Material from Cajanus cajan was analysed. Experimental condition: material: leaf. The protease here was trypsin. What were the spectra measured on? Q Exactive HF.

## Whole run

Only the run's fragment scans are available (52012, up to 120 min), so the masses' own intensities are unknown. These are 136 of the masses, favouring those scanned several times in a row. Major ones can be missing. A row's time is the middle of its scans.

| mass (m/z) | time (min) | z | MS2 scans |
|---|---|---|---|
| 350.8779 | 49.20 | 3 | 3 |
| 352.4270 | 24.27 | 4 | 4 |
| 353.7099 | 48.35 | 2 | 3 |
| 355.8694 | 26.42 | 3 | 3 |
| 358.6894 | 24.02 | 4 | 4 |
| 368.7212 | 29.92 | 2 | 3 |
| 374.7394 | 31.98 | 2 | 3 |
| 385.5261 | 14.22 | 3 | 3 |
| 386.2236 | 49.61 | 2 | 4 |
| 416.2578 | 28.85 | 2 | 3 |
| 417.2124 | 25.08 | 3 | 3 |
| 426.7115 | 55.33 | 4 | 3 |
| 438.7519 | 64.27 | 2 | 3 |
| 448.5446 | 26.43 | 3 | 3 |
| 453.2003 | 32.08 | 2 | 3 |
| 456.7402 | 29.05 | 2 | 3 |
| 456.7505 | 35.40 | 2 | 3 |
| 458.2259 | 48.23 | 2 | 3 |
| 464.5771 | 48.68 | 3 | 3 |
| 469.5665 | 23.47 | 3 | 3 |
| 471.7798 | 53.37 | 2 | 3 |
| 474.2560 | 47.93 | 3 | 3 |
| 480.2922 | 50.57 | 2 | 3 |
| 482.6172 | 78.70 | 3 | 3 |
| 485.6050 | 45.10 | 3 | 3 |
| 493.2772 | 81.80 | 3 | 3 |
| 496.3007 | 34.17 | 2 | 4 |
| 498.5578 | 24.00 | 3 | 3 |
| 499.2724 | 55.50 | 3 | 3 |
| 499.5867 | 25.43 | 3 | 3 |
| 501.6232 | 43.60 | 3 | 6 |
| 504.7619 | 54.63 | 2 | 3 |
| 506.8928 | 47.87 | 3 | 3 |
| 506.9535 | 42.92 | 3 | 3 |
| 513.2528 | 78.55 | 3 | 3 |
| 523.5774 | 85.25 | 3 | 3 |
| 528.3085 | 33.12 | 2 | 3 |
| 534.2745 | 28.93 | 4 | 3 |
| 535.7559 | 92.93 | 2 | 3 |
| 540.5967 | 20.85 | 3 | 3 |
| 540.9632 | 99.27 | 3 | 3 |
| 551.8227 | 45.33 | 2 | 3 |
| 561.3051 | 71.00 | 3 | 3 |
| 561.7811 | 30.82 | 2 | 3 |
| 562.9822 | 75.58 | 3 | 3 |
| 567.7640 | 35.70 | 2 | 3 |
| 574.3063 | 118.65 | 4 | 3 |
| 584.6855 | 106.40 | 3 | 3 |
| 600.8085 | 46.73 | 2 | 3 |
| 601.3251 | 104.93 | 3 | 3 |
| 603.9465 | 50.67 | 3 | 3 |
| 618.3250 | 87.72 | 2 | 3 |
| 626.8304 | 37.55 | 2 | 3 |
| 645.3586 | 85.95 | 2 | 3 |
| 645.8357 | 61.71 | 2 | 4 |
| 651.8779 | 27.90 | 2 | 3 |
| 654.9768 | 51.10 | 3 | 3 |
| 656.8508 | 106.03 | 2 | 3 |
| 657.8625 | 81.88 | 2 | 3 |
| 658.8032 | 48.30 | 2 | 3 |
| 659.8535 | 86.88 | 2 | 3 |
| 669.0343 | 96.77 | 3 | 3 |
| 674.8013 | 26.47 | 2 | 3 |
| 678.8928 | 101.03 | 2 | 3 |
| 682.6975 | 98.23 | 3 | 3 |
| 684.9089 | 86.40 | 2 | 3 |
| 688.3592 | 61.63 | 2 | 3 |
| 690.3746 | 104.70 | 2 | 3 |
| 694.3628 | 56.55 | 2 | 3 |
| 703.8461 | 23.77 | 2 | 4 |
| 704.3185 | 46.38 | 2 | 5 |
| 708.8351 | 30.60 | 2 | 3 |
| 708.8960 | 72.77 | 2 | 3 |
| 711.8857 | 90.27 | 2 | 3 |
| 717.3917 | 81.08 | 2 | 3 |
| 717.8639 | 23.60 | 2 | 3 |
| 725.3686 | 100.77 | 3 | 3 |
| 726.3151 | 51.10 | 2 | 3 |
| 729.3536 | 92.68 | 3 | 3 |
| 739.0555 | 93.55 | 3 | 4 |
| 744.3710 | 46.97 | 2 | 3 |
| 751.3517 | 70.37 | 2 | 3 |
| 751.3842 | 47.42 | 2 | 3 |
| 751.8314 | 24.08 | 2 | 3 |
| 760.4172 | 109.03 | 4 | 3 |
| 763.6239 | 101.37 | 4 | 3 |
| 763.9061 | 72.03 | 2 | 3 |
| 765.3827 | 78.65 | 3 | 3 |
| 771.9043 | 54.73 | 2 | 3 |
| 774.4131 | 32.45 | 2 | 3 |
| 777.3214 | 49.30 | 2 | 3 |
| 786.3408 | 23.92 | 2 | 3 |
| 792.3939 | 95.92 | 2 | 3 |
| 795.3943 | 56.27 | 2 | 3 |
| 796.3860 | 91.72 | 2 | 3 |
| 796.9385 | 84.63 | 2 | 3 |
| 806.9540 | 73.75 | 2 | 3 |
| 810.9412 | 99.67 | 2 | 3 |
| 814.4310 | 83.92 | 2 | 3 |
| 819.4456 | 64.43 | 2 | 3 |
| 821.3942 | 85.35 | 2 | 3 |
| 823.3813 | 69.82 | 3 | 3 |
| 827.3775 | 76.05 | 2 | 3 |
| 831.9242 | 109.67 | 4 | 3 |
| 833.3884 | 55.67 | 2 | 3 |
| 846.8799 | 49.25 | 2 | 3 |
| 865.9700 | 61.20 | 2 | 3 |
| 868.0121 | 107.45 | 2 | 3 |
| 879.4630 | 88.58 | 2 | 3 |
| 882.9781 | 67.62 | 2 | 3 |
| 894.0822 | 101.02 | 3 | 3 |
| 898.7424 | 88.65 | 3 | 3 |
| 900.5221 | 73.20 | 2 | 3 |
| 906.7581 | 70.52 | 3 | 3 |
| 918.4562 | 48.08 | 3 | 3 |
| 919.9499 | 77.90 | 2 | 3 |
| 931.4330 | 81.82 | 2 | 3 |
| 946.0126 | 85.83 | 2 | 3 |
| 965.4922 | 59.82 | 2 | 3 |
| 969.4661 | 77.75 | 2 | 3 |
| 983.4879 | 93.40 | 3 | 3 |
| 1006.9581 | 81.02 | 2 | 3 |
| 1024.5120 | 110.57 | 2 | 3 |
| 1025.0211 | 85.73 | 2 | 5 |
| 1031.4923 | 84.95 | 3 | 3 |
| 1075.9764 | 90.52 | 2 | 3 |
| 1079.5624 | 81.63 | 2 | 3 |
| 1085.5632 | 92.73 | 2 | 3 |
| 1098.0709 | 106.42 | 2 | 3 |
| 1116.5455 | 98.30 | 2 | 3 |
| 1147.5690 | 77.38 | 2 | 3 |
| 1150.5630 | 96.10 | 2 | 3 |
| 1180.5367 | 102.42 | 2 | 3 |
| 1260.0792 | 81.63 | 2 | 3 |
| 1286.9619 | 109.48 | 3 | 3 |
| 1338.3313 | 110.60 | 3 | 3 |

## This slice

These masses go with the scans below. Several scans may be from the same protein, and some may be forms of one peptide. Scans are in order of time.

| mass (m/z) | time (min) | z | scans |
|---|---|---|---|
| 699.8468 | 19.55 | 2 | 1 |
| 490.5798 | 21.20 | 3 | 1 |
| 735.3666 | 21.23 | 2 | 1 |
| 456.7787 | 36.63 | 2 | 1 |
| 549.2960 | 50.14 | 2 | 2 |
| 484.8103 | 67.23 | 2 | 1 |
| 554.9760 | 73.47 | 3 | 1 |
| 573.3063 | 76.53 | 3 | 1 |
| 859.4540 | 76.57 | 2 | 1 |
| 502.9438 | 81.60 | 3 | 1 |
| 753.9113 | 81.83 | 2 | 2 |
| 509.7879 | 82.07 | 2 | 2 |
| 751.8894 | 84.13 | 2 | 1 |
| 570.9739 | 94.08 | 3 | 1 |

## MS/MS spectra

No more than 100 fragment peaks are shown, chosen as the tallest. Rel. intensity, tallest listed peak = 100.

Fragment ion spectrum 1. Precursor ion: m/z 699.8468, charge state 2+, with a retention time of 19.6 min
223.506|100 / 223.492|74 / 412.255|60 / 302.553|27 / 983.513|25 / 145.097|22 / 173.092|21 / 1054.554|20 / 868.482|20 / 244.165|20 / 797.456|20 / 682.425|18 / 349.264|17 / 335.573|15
Explained peaks: 244.165: y2 | 412.255: y4 | 682.425: y7 | 797.456: y8 | 868.482: y9 | 983.513: y10 | 1054.554: y11 | 173.092: b2 | 145.097: a2
Potential peptides:
#1 TAGDADADAAKPAPK (secure)

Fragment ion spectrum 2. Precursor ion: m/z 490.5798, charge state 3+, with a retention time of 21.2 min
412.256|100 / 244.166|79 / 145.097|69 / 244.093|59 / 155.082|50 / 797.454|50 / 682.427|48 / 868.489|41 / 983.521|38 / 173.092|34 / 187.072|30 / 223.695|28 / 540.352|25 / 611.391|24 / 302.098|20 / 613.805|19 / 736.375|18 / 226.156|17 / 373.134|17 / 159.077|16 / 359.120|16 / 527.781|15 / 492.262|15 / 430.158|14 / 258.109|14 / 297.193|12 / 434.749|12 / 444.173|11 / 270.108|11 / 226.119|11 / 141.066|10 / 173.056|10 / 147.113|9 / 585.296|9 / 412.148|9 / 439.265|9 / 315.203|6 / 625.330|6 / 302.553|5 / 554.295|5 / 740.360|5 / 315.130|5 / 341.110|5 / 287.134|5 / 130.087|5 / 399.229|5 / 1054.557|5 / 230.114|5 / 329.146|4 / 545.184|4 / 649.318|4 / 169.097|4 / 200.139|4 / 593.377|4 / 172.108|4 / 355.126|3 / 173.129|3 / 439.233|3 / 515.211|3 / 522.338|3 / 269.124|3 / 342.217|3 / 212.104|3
Relative to scan 1, the neutral mass is about 71.04 Da heavier. Recurring here: that scan's y2, y4, y7, y8, y9, y10 and y11.
Explained peaks: 147.113: y1 | 244.166: y2 | 315.203: y3 | 412.256: y4 | 540.352: y5 | 611.391: y6 | 682.427: y7 | 797.454: y8 | 399.229: y8^2+ | 868.489: y9 | 434.749: y9^2+ | 983.521: y10 | 492.262: y10^2+ | 1054.557: y11 | 527.781: y11^2+ | 585.296: y12^2+ | 613.805: y13^2+ | 649.318: y14^2+ | 173.092: b2 | 130.087: y1-NH3 | 226.156: y2-H2O | 297.193: y3-H2O | 155.082: b2-H2O | 226.119: b3-H2O | 145.097: a2 | 159.077: DA-CO internal | 169.097: PA internal | 173.056: GD internal | 187.072: DA internal | 200.139: AK internal | 212.104: TAG-H2O internal | 230.114: TAG internal | 244.093: AGD internal | 258.109: ADA internal | 302.098: DAD internal | 315.130: AGDA internal | 329.146: ADAA internal | 359.120: GDAD internal | 373.134: DADA internal
Potential peptides:
#1 ATAGDADADAAKPAPK (secure)

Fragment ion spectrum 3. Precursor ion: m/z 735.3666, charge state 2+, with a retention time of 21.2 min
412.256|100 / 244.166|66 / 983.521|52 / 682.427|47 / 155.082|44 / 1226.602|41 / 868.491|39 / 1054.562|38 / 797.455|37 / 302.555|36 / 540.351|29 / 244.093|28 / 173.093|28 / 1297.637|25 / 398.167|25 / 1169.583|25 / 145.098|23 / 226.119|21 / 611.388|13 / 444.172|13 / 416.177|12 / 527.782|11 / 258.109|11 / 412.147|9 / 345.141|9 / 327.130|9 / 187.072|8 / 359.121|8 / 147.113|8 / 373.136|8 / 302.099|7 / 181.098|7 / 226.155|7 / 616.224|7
Same neutral mass as scan 2, at another charge and at about the same time. Recurring here: that scan's y5, y6, y7, y8, y9, y10, y11 and y11^2+.
Explained peaks: 147.113: y1 | 244.166: y2 | 412.256: y4 | 540.351: y5 | 611.388: y6 | 682.427: y7 | 797.455: y8 | 868.491: y9 | 983.521: y10 | 1054.562: y11 | 527.782: y11^2+ | 1169.583: y12 | 1226.602: y13 | 1297.637: y14 | 173.093: b2 | 416.177: b5 | 226.155: y2-H2O | 155.082: b2-H2O | 226.119: b3-H2O | 398.167: b5-H2O | 145.098: a2 | 187.072: DA internal | 244.093: AGD internal | 258.109: ADA internal | 302.099: DAD internal | 345.141: TAGD internal | 359.121: GDAD internal | 373.136: DADA internal
Potential peptides:
#1 ATAGDADADAAKPAPK (secure)

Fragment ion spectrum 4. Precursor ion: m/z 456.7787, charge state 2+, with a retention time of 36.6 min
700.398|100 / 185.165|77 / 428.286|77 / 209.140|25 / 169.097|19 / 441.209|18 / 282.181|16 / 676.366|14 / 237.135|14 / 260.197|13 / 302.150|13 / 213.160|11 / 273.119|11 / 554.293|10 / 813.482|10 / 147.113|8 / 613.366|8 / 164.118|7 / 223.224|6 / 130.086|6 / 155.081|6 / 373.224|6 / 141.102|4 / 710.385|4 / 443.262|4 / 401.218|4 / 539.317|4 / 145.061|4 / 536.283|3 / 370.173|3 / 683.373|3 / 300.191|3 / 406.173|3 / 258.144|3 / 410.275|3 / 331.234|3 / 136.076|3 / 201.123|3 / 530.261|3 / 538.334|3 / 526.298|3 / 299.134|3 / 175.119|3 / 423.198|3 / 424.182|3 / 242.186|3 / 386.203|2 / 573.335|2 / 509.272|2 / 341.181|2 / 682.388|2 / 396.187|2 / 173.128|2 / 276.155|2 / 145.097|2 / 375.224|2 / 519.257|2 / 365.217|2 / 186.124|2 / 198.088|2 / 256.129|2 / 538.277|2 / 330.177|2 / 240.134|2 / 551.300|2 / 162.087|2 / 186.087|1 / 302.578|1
Explained peaks: 147.113: y1 | 260.197: y2 | 331.234: y3 | 428.286: y4 | 613.366: y6 | 700.398: y7 | 813.482: y8 | 213.160: b2 | 300.191: b3 | 130.086: y1-NH3 | 242.186: y2-H2O | 410.275: y4-H2O | 539.317: y5-NH3 | 682.388: y7-H2O | 683.373: y7-NH3 | 282.181: b3-H2O | 185.165: a2 | 141.102: PA-CO internal | 145.061: SG internal | 169.097: PA internal | 173.128: IS-CO internal | 186.087: GQ internal | 201.123: IS internal | 240.134: ISG-H2O internal | 258.144: ISG internal | 273.119: SGQ internal | 370.173: SGQP internal | 386.203: ISGQ internal
Potential peptides:
#1 VISGQPALK (secure)

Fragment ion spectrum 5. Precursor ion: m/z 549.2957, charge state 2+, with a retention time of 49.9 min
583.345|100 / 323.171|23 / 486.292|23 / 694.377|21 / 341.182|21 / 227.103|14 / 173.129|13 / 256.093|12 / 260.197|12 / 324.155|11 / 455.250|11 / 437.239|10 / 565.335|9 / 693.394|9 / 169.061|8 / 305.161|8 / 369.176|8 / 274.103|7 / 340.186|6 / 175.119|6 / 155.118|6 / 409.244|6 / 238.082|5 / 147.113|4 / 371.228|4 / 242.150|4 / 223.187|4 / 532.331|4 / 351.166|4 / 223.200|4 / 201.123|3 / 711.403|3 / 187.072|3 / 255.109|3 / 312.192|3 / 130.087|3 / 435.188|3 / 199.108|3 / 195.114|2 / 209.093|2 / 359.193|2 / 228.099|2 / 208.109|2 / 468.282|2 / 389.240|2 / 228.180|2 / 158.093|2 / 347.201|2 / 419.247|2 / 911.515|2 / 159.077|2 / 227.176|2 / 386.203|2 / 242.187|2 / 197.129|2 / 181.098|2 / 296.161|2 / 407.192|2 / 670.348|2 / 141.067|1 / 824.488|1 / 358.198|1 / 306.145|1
Explained peaks: 147.113: y1 | 260.197: y2 | 389.240: y3 | 486.292: y4 | 583.345: y5 | 711.403: y6 | 824.488: y7 | 911.515: y8 | 187.072: b2 | 274.103: b3 | 130.087: y1-NH3 | 242.187: y2-H2O | 371.228: y3-H2O | 468.282: y4-H2O | 565.335: y5-H2O | 693.394: y6-H2O | 694.377: y6-NH3 | 347.201: y6-H2O^2+ | 169.061: b2-H2O | 256.093: b3-H2O | 369.176: b4-H2O | 159.077: a2 | 173.129: SI-CO internal | 195.114: PP internal | 199.108: PE-CO internal | 201.123: SI internal | 209.093: PE-H2O internal | 227.103: PE internal | 242.150: IQ internal | 306.145: PPE-H2O internal | 323.171: QPP internal | 324.155: PPE internal | 340.186: PEI internal | 386.203: GSIQ internal | 437.239: PPEI internal
Potential peptides:
#1 EGSIQPPEIK (secure)

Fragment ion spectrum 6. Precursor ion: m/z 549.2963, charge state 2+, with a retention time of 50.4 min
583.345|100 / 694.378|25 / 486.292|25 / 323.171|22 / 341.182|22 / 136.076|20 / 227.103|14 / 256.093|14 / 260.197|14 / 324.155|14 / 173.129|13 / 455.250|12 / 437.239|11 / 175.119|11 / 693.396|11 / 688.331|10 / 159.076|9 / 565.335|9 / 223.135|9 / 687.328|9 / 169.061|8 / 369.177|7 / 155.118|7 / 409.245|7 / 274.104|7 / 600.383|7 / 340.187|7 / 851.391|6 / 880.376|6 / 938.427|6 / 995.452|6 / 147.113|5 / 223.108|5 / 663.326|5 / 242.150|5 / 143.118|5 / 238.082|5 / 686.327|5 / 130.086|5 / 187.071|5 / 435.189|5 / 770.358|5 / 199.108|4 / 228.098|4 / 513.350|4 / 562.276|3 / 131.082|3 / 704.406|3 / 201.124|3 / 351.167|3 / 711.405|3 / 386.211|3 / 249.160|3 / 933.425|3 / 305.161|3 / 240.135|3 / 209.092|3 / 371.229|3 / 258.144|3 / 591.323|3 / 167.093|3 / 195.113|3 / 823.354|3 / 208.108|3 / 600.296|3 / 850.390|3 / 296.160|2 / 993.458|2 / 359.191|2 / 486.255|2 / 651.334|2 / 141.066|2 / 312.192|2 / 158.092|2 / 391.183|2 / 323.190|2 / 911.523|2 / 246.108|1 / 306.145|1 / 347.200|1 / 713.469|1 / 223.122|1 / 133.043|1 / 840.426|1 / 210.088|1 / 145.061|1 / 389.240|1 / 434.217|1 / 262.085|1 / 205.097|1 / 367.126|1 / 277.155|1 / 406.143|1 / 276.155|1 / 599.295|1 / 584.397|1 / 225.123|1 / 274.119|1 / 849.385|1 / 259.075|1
Same precursor as scan 5. Shared peaks include that scan's b3, y1, y2, y3, y4, y5, y6 and y8.
Explained peaks: 147.113: y1 | 260.197: y2 | 389.240: y3 | 486.292: y4 | 583.345: y5 | 711.405: y6 | 911.523: y8 | 187.071: b2 | 274.104: b3 | 130.086: y1-NH3 | 371.229: y3-H2O | 565.335: y5-H2O | 693.396: y6-H2O | 694.378: y6-NH3 | 347.200: y6-H2O^2+ | 169.061: b2-H2O | 256.093: b3-H2O | 369.177: b4-H2O | 159.076: a2 | 246.108: a3 | 145.061: GS internal | 173.129: SI-CO internal | 195.113: PP internal | 199.108: PE-CO internal | 201.124: SI internal | 209.092: PE-H2O internal | 227.103: PE internal | 240.135: GSI-H2O internal | 242.150: IQ internal | 258.144: GSI internal | 306.145: PPE-H2O internal | 323.171: QPP internal | 324.155: PPE internal | 340.187: PEI internal | 437.239: PPEI internal
Potential peptides:
#1 EGSIQPPEIK (secure)

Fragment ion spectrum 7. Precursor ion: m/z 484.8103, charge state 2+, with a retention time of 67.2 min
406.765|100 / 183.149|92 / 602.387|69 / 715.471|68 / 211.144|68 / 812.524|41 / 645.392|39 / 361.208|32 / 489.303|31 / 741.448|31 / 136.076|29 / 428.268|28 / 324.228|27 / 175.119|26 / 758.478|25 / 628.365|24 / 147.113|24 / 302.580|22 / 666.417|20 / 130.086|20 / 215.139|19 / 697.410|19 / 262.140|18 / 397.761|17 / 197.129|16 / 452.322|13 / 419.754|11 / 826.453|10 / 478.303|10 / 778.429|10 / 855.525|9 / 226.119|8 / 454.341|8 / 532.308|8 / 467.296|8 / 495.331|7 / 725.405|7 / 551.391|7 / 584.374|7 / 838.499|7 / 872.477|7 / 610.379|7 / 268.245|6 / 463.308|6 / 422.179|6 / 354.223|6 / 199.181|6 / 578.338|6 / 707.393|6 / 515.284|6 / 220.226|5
Explained peaks: 147.113: y1 | 262.140: y2 | 361.208: y3 | 532.308: y4 | 645.392: y5 | 758.478: y6 | 855.525: y7 | 428.268: y7^2+ | 211.144: b2 | 324.228: b3 | 130.086: y1-NH3 | 515.284: y4-NH3 | 628.365: y5-NH3 | 741.448: y6-NH3 | 838.499: y7-NH3 | 419.754: y7-NH3^2+ | 183.149: a2 | 495.331: PLLK(carb) internal
Potential peptides:
#1 LPLLK(carb)VDK (probable)

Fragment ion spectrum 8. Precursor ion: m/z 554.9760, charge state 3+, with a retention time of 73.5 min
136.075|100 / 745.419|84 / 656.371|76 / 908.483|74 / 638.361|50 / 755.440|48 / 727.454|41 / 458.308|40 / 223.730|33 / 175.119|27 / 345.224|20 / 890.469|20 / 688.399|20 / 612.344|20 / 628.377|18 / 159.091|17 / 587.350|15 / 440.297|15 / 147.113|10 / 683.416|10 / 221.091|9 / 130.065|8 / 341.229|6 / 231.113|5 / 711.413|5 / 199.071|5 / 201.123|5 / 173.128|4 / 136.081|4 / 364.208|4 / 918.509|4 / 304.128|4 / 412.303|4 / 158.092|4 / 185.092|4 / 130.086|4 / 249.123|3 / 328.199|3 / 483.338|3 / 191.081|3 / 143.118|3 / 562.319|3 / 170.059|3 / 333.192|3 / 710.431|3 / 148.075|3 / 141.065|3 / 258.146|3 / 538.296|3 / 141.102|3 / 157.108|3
Explained peaks: 175.119: y1 | 345.224: y3 | 458.308: y4 | 587.350: y5 | 688.399: y6 | 745.419: y7 | 908.483: y8 | 341.229: b3 | 440.297: b4 | 656.371: b6 | 755.440: b7 | 918.509: b8 | 157.108: y1-H2O | 158.092: y1-NH3 | 328.199: y3-NH3 | 364.208: y7-H2O^2+ | 890.469: y8-H2O | 538.296: b5-NH3 | 638.361: b6-H2O | 412.303: a4 | 628.377: a6 | 173.128: TV-CO internal | 201.123: TV internal | 221.091: YG internal | 136.075: imm Y
Potential peptides:
#1 RALVDTVYGTELGIR (secure)

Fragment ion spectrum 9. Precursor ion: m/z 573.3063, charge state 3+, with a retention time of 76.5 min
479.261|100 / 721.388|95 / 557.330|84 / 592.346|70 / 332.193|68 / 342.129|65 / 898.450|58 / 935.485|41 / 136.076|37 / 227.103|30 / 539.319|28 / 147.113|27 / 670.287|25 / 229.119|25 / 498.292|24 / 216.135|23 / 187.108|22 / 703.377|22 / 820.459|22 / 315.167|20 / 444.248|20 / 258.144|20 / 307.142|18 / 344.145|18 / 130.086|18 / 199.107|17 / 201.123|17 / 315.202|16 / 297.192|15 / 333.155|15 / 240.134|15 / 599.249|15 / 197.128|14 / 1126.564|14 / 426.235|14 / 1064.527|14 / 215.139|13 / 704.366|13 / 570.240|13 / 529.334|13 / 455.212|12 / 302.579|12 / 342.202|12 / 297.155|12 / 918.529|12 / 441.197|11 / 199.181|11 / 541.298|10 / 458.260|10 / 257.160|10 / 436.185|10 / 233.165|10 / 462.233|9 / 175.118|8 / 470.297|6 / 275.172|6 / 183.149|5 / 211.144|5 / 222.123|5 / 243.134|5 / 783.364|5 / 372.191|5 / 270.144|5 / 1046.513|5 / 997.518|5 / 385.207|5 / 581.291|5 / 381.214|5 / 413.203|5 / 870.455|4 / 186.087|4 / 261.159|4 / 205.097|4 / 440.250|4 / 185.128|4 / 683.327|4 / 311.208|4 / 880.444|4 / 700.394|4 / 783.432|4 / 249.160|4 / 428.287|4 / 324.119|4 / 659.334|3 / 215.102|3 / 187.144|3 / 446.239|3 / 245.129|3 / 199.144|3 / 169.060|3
Explained peaks: 147.113: y1 | 275.172: y2 | 332.193: y3 | 479.261: y4 | 240.134: y4^2+ | 592.346: y5 | 721.388: y6 | 820.459: y7 | 935.485: y8 | 1064.527: y9 | 581.291: y10^2+ | 216.135: b2 | 315.202: b3 | 444.248: b4 | 557.330: b5 | 783.432: b7 | 898.450: b8 | 997.518: b9 | 1126.564: b10 | 130.086: y1-NH3 | 257.160: y2-H2O | 258.144: y2-NH3 | 315.167: y3-NH3 | 462.233: y4-NH3 | 703.377: y6-H2O | 704.366: y6-NH3 | 1046.513: y9-H2O | 199.107: b2-NH3 | 297.192: b3-H2O | 426.235: b4-H2O | 539.319: b5-H2O | 880.444: b8-H2O | 529.334: a5 | 870.455: a8 | 183.149: LP-CO internal | 186.087: GQ internal | 187.108: DV-CO internal | 201.123: VE-CO internal | 205.097: FG internal | 211.144: LP internal | 215.102: DV internal | 215.139: EL-CO internal | 227.103: PE internal | 229.119: VE internal | 233.165: IF-CO internal | 243.134: EL internal | 261.159: IF internal | 324.119: PED-H2O internal | 333.155: FGQ internal | 342.129: PED internal | 342.202: VEL internal | 344.145: EDV internal | 441.197: PEDV internal | 446.239: IFGQ internal | 455.212: LPED internal | 470.297: KVEL internal | 570.240: PEDVE internal | 683.327: PEDVEI internal
Potential peptides:
#1 SKVELPEDVEIFGQK (secure)

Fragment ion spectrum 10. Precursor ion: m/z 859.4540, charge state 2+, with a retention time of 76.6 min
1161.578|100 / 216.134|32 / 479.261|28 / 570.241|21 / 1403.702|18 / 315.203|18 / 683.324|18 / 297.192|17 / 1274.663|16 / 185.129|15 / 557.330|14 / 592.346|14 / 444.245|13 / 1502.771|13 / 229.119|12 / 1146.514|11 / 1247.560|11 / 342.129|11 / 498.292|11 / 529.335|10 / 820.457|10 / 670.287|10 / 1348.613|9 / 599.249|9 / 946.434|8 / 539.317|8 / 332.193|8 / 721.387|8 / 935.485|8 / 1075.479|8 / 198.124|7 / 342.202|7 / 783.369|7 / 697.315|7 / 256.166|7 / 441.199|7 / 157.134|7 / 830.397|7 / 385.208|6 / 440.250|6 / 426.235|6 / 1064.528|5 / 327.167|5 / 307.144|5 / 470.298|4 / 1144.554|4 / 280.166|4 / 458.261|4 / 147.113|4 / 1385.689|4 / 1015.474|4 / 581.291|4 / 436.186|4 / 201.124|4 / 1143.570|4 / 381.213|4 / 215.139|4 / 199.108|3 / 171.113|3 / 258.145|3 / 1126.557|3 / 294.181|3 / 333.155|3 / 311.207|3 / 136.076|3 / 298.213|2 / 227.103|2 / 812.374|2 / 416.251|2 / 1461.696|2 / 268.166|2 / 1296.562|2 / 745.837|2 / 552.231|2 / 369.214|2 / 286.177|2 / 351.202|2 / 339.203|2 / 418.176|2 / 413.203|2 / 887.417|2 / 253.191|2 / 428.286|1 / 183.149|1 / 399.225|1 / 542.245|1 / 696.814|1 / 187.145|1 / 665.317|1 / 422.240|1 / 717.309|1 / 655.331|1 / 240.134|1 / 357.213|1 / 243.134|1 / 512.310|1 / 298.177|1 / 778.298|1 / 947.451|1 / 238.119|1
The same neutral mass as scan 9, in a different charge state and at about the same time. Recurring here: scan 9's y3, y4, y5, y6, y7, y8, y9 and y10^2+.
Explained peaks: 147.113: y1 | 332.193: y3 | 479.261: y4 | 592.346: y5 | 721.387: y6 | 820.457: y7 | 935.485: y8 | 1064.528: y9 | 1161.578: y10 | 581.291: y10^2+ | 1274.663: y11 | 1403.702: y12 | 1502.771: y13 | 216.134: b2 | 315.203: b3 | 444.245: b4 | 557.330: b5 | 1126.557: b10 | 258.145: y2-NH3 | 1143.570: y10-H2O | 1144.554: y10-NH3 | 1385.689: y12-H2O | 198.124: b2-H2O | 199.108: b2-NH3 | 297.192: b3-H2O | 298.177: b3-NH3 | 426.235: b4-H2O | 539.317: b5-H2O | 416.251: a4 | 529.335: a5 | 201.124: VE-CO internal | 215.139: EL-CO internal | 227.103: PE internal | 229.119: VE internal | 243.134: EL internal | 333.155: FGQ internal | 339.203: KVE-H2O internal | 342.129: PED internal | 342.202: VEL internal | 357.213: KVE internal | 441.199: PEDV internal | 470.298: KVEL internal | 570.241: PEDVE internal | 683.324: PEDVEI internal
Potential peptides:
#1 SKVELPEDVEIFGQK (secure)

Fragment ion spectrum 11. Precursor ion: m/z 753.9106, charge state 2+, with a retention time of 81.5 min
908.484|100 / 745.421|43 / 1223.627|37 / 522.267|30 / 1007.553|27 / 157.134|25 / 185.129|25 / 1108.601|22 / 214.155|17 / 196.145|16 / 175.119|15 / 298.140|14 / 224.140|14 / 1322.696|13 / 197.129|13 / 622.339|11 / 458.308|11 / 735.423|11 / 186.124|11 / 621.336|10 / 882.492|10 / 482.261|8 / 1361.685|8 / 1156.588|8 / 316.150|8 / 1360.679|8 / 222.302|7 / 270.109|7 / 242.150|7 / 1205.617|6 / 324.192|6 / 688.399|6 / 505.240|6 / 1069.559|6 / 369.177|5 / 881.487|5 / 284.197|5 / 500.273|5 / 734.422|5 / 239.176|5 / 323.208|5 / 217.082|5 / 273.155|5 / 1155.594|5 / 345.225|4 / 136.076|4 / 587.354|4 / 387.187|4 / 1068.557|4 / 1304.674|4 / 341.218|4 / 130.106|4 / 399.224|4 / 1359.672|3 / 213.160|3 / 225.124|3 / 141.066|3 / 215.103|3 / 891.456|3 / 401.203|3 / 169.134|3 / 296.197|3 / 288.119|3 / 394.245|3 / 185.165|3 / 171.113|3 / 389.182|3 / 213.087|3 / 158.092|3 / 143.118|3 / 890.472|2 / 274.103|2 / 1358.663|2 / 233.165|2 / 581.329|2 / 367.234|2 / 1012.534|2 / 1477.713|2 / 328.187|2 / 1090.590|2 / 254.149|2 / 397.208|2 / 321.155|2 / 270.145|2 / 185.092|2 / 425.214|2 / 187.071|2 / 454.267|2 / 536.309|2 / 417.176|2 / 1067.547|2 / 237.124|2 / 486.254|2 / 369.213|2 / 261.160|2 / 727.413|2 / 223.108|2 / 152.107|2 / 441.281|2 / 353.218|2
Compared with scan 8, this peptide measures about 156.10 Da lighter. Shared peaks include that scan's y1, y3, y4, y5, y6, y7 and y8. Moved by the same mass: scan 8's b3 to 185.129 (b2 here), b4 to 284.197 (b3 here), b6 to 500.273 (b5 here).
Explained peaks: 175.119: y1 | 345.225: y3 | 458.308: y4 | 587.354: y5 | 688.399: y6 | 745.421: y7 | 908.484: y8 | 1007.553: y9 | 1108.601: y10 | 1223.627: y11 | 1322.696: y12 | 185.129: b2 | 284.197: b3 | 399.224: b4 | 500.273: b5 | 158.092: y1-NH3 | 441.281: y4-NH3 | 727.413: y7-H2O | 890.472: y8-H2O | 891.456: y8-NH3 | 1090.590: y10-H2O | 1205.617: y11-H2O | 1304.674: y12-H2O | 482.261: b5-H2O | 581.329: b6-H2O | 157.134: a2 | 143.118: LG-CO internal | 171.113: LG internal | 185.165: LV-CO internal | 213.160: LV internal | 215.103: VD internal | 217.082: DT internal | 270.109: GTE-H2O internal | 288.119: GTE internal | 298.140: VDT-H2O internal | 316.150: VDT internal | 328.187: LVD internal | 401.203: GTEL internal | 136.076: imm Y
Potential peptides:
#1 ALVDTVYGTELGIR (secure)

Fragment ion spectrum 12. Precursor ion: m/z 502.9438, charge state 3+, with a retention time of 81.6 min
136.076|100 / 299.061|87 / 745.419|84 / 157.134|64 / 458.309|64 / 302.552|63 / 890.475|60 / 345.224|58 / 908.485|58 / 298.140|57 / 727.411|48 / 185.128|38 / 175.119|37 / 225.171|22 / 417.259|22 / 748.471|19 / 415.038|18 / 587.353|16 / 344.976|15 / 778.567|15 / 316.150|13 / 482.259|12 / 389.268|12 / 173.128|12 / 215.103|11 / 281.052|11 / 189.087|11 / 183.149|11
Same neutral mass as scan 11, in a different charge state and at about the same time. Recurring here: scan 11's b2, y1, y3, y4, y5, y7 and y8.
Explained peaks: 175.119: y1 | 345.224: y3 | 458.309: y4 | 587.353: y5 | 745.419: y7 | 908.485: y8 | 185.128: b2 | 727.411: y7-H2O | 890.475: y8-H2O | 482.259: b5-H2O | 157.134: a2 | 215.103: VD internal | 298.140: VDT-H2O internal | 316.150: VDT internal | 136.076: imm Y
Potential peptides:
#1 ALVDTVYGTELGIR (secure)

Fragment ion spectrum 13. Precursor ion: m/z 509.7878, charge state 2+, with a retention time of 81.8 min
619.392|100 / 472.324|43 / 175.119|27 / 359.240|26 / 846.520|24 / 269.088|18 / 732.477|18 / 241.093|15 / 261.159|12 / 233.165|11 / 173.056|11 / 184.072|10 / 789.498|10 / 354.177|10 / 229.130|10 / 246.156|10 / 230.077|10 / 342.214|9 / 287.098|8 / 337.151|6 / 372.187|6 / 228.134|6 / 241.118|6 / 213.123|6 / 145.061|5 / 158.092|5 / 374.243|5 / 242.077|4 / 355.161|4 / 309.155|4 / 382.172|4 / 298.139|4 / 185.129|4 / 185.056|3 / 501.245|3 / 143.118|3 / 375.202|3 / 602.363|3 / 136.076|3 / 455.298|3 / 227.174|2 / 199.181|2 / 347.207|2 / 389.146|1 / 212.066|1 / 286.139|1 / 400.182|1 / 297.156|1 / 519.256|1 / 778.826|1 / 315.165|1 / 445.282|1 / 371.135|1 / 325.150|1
Explained peaks: 175.119: y1 | 246.156: y2 | 359.240: y3 | 472.324: y4 | 619.392: y5 | 732.477: y6 | 789.498: y7 | 846.520: y8 | 173.056: b2 | 230.077: b3 | 287.098: b4 | 400.182: b5 | 158.092: y1-NH3 | 229.130: y2-NH3 | 342.214: y3-NH3 | 455.298: y4-NH3 | 602.363: y5-NH3 | 212.066: b3-H2O | 269.088: b4-H2O | 382.172: b5-H2O | 145.061: a2 | 372.187: a5 | 185.129: LA internal | 199.181: IL-CO internal | 227.174: IL internal | 228.134: GGL internal | 233.165: LF-CO internal | 261.159: LF internal | 374.243: LFI internal | 375.202: GGLF internal | 445.282: FILA internal
Potential peptides:
#1 GDGGLFILAR (secure)

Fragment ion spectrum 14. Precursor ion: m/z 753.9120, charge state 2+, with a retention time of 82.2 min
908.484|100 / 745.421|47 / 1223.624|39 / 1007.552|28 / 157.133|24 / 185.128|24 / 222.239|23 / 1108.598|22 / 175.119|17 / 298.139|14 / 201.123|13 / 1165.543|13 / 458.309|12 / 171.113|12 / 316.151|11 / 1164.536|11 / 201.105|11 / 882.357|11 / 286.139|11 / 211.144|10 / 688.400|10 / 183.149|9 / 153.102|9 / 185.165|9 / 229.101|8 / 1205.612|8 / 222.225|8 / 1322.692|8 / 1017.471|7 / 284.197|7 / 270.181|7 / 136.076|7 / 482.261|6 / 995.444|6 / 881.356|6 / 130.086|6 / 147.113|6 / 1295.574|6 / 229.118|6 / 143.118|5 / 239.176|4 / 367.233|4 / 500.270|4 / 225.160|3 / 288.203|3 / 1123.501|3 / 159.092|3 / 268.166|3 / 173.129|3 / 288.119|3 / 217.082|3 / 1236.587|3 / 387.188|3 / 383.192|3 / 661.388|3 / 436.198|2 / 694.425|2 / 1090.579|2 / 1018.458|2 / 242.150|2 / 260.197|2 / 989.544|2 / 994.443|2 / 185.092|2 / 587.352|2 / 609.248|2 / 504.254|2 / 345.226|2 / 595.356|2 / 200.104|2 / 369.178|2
Same neutral mass as scan 12, in a different charge state. The peaks in common include that scan's b2, y1, y3, y4, y5, y7 and y8.
Explained peaks: 175.119: y1 | 288.203: y2 | 345.226: y3 | 458.309: y4 | 587.352: y5 | 688.400: y6 | 745.421: y7 | 908.484: y8 | 1007.552: y9 | 1108.598: y10 | 1223.624: y11 | 1322.692: y12 | 185.128: b2 | 284.197: b3 | 500.270: b5 | 989.544: y9-H2O | 1090.579: y10-H2O | 1205.612: y11-H2O | 482.261: b5-H2O | 157.133: a2 | 143.118: LG-CO internal | 171.113: LG internal | 173.129: TV-CO internal | 201.123: TV internal | 217.082: DT internal | 288.119: GTE internal | 298.139: VDT-H2O internal | 316.151: VDT internal | 136.076: imm Y
Potential peptides:
#1 ALVDTVYGTELGIR (secure)

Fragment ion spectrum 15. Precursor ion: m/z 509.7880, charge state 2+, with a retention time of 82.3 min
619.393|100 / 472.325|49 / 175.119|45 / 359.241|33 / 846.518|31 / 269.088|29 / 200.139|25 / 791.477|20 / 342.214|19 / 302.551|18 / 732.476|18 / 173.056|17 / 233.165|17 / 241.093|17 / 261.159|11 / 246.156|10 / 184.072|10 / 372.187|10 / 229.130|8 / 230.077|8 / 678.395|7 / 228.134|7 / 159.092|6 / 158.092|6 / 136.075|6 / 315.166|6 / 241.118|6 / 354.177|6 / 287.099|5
Same precursor as scan 13. The peaks in common include that scan's b4, y1, y2, y3, y4, y5, y6 and y8.
Explained peaks: 175.119: y1 | 246.156: y2 | 359.241: y3 | 472.325: y4 | 619.393: y5 | 732.476: y6 | 846.518: y8 | 173.056: b2 | 230.077: b3 | 287.099: b4 | 158.092: y1-NH3 | 229.130: y2-NH3 | 342.214: y3-NH3 | 269.088: b4-H2O | 228.134: GGL internal | 233.165: LF-CO internal | 261.159: LF internal
Potential peptides:
#1 GDGGLFILAR (secure)

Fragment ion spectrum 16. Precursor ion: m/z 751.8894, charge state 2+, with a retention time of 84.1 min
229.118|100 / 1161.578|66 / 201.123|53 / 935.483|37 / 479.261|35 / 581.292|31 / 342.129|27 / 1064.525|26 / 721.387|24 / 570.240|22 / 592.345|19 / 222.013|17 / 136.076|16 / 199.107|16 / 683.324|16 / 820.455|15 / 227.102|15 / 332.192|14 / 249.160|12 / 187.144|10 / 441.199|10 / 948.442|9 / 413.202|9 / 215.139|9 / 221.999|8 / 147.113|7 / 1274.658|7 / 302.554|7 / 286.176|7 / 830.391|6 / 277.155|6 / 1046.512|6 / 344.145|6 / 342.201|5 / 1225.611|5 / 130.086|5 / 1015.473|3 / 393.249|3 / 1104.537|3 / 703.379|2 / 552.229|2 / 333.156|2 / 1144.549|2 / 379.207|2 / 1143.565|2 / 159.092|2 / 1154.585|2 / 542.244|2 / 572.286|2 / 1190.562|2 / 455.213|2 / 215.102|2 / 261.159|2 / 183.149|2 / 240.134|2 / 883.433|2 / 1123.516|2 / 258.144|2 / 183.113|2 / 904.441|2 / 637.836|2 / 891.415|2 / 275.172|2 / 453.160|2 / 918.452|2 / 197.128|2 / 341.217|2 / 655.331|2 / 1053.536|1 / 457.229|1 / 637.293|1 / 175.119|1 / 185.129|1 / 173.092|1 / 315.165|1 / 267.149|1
Compared with scan 10, this peptide measures about 215.13 Da lighter. Shared peaks include that scan's y5, y6, y7, y8, y9, y10, y10^2+ and y11. Shifted by that mass: that scan's b4 to 229.118 (b2 here), b5 to 342.201 (b3 here).
Explained peaks: 147.113: y1 | 275.172: y2 | 332.192: y3 | 479.261: y4 | 592.345: y5 | 721.387: y6 | 820.455: y7 | 935.483: y8 | 1064.525: y9 | 1161.578: y10 | 581.292: y10^2+ | 1274.658: y11 | 637.836: y11^2+ | 229.118: b2 | 342.201: b3 | 683.324: b6 | 130.086: y1-NH3 | 258.144: y2-NH3 | 315.165: y3-NH3 | 703.379: y6-H2O | 918.452: y8-NH3 | 1046.512: y9-H2O | 1143.565: y10-H2O | 1144.549: y10-NH3 | 572.286: y10-H2O^2+ | 201.123: a2 | 655.331: a6 | 199.107: PE-CO internal | 215.102: DV internal | 227.102: PE internal | 261.159: IF internal | 333.156: FGQ internal | 342.129: PED internal | 344.145: EDV internal | 441.199: PEDV internal | 455.213: LPED internal | 457.229: DVEI internal | 570.240: PEDVE internal
Potential peptides:
#1 VELPEDVEIFGQK (secure)

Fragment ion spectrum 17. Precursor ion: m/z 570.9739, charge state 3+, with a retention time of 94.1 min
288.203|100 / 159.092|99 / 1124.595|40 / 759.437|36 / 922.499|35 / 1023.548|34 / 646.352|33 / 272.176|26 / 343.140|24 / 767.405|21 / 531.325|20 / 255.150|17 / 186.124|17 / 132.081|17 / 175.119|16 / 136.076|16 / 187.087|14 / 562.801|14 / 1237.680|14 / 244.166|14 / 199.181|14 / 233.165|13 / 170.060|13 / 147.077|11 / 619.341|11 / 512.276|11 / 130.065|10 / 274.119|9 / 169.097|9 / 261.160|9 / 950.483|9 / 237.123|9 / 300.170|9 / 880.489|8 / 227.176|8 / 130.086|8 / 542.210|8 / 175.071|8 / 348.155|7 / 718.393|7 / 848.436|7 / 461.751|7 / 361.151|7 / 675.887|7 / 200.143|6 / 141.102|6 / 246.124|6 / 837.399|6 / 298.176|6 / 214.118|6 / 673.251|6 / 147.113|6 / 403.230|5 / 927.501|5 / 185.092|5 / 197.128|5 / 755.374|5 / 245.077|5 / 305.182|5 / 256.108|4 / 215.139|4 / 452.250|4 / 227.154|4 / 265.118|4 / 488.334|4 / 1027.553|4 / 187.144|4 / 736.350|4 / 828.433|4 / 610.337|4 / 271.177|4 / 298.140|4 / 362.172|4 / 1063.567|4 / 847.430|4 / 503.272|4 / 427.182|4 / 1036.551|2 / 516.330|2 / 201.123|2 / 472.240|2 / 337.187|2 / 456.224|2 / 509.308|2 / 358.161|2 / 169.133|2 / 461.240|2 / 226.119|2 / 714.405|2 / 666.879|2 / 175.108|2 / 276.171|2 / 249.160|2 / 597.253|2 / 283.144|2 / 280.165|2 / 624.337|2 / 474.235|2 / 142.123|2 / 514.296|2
Explained peaks: 175.119: y1 | 288.203: y2 | 403.230: y3 | 531.325: y4 | 646.352: y5 | 759.437: y6 | 922.499: y7 | 461.751: y7^2+ | 1023.548: y8 | 512.276: y8^2+ | 1124.595: y9 | 562.801: y9^2+ | 1237.680: y10 | 619.341: y10^2+ | 675.887: y11^2+ | 175.071: b2 | 361.151: b3 | 474.235: b4 | 271.177: y2-NH3 | 514.296: y4-NH3 | 503.272: y8-H2O^2+ | 610.337: y10-H2O^2+ | 666.879: y11-H2O^2+ | 343.140: b3-H2O | 456.224: b4-H2O | 147.077: a2 | 187.144: LT-CO internal | 197.128: LT-H2O internal | 199.181: LL-CO internal | 215.139: LT internal | 227.176: LL internal | 237.123: TY-CO internal | 246.124: SW-CO internal | 256.108: SW-H2O internal | 265.118: TY internal | 272.176: WL-CO internal | 274.119: SW internal | 300.170: WL internal | 472.240: LDKD internal | 136.076: imm Y | 159.092: imm W
Potential peptides:
#1 SSWLLTTYLDKDLR (secure)

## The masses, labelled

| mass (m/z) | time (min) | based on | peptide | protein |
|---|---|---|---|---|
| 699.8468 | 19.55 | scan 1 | TAGDADADAAKPAPK | Plastid lipid-associated protein/fibrillin conserved domain-containing protein (A0A151RAD9) |
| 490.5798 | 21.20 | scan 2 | ATAGDADADAAKPAPK | Plastid lipid-associated protein/fibrillin conserved domain-containing protein (A0A151RAD9) |
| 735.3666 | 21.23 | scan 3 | ATAGDADADAAKPAPK | Plastid lipid-associated protein/fibrillin conserved domain-containing protein (A0A151RAD9) |
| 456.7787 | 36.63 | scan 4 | VISGQPALK | Plastid lipid-associated protein/fibrillin conserved domain-containing protein (A0A151RAD9) |
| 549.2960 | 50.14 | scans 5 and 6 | EGSIQPPEIK | Plastid lipid-associated protein/fibrillin conserved domain-containing protein (A0A151RAD9) |
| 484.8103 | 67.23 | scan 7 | LPLLK(carb)VDK | Plastid lipid-associated protein/fibrillin conserved domain-containing protein (A0A151RAD9) |
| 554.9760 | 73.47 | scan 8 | RALVDTVYGTELGIR | Plastid lipid-associated protein/fibrillin conserved domain-containing protein (A0A151RAD9) |
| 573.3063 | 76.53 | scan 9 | SKVELPEDVEIFGQK | Plastid lipid-associated protein/fibrillin conserved domain-containing protein (A0A151RAD9) |
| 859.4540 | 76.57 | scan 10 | SKVELPEDVEIFGQK | Plastid lipid-associated protein/fibrillin conserved domain-containing protein (A0A151RAD9) |
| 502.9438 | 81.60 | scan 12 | ALVDTVYGTELGIR | Plastid lipid-associated protein/fibrillin conserved domain-containing protein (A0A151RAD9) |
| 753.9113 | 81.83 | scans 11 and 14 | ALVDTVYGTELGIR | Plastid lipid-associated protein/fibrillin conserved domain-containing protein (A0A151RAD9) |
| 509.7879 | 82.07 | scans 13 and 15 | GDGGLFILAR | Plastid lipid-associated protein/fibrillin conserved domain-containing protein (A0A151RAD9) |
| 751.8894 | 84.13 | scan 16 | VELPEDVEIFGQK | Plastid lipid-associated protein/fibrillin conserved domain-containing protein (A0A151RAD9) |
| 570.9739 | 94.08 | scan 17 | SSWLLTTYLDKDLR | Plastid lipid-associated protein/fibrillin conserved domain-containing protein (A0A151RAD9) |

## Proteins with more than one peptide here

- Scans 1, 2, 3, 4, 5, 6, 7, 8, 9, 10, 11, 12, 13, 14, 15, 16 and 17: 11 peptides of Plastid lipid-associated protein/fibrillin conserved domain-containing protein (KK1_039238, A0A151RAD9). These scans cover residues 47-62, 126-140, 195-202, 249-273, 296-304, 313-326 and 330-339 of its 347 residues.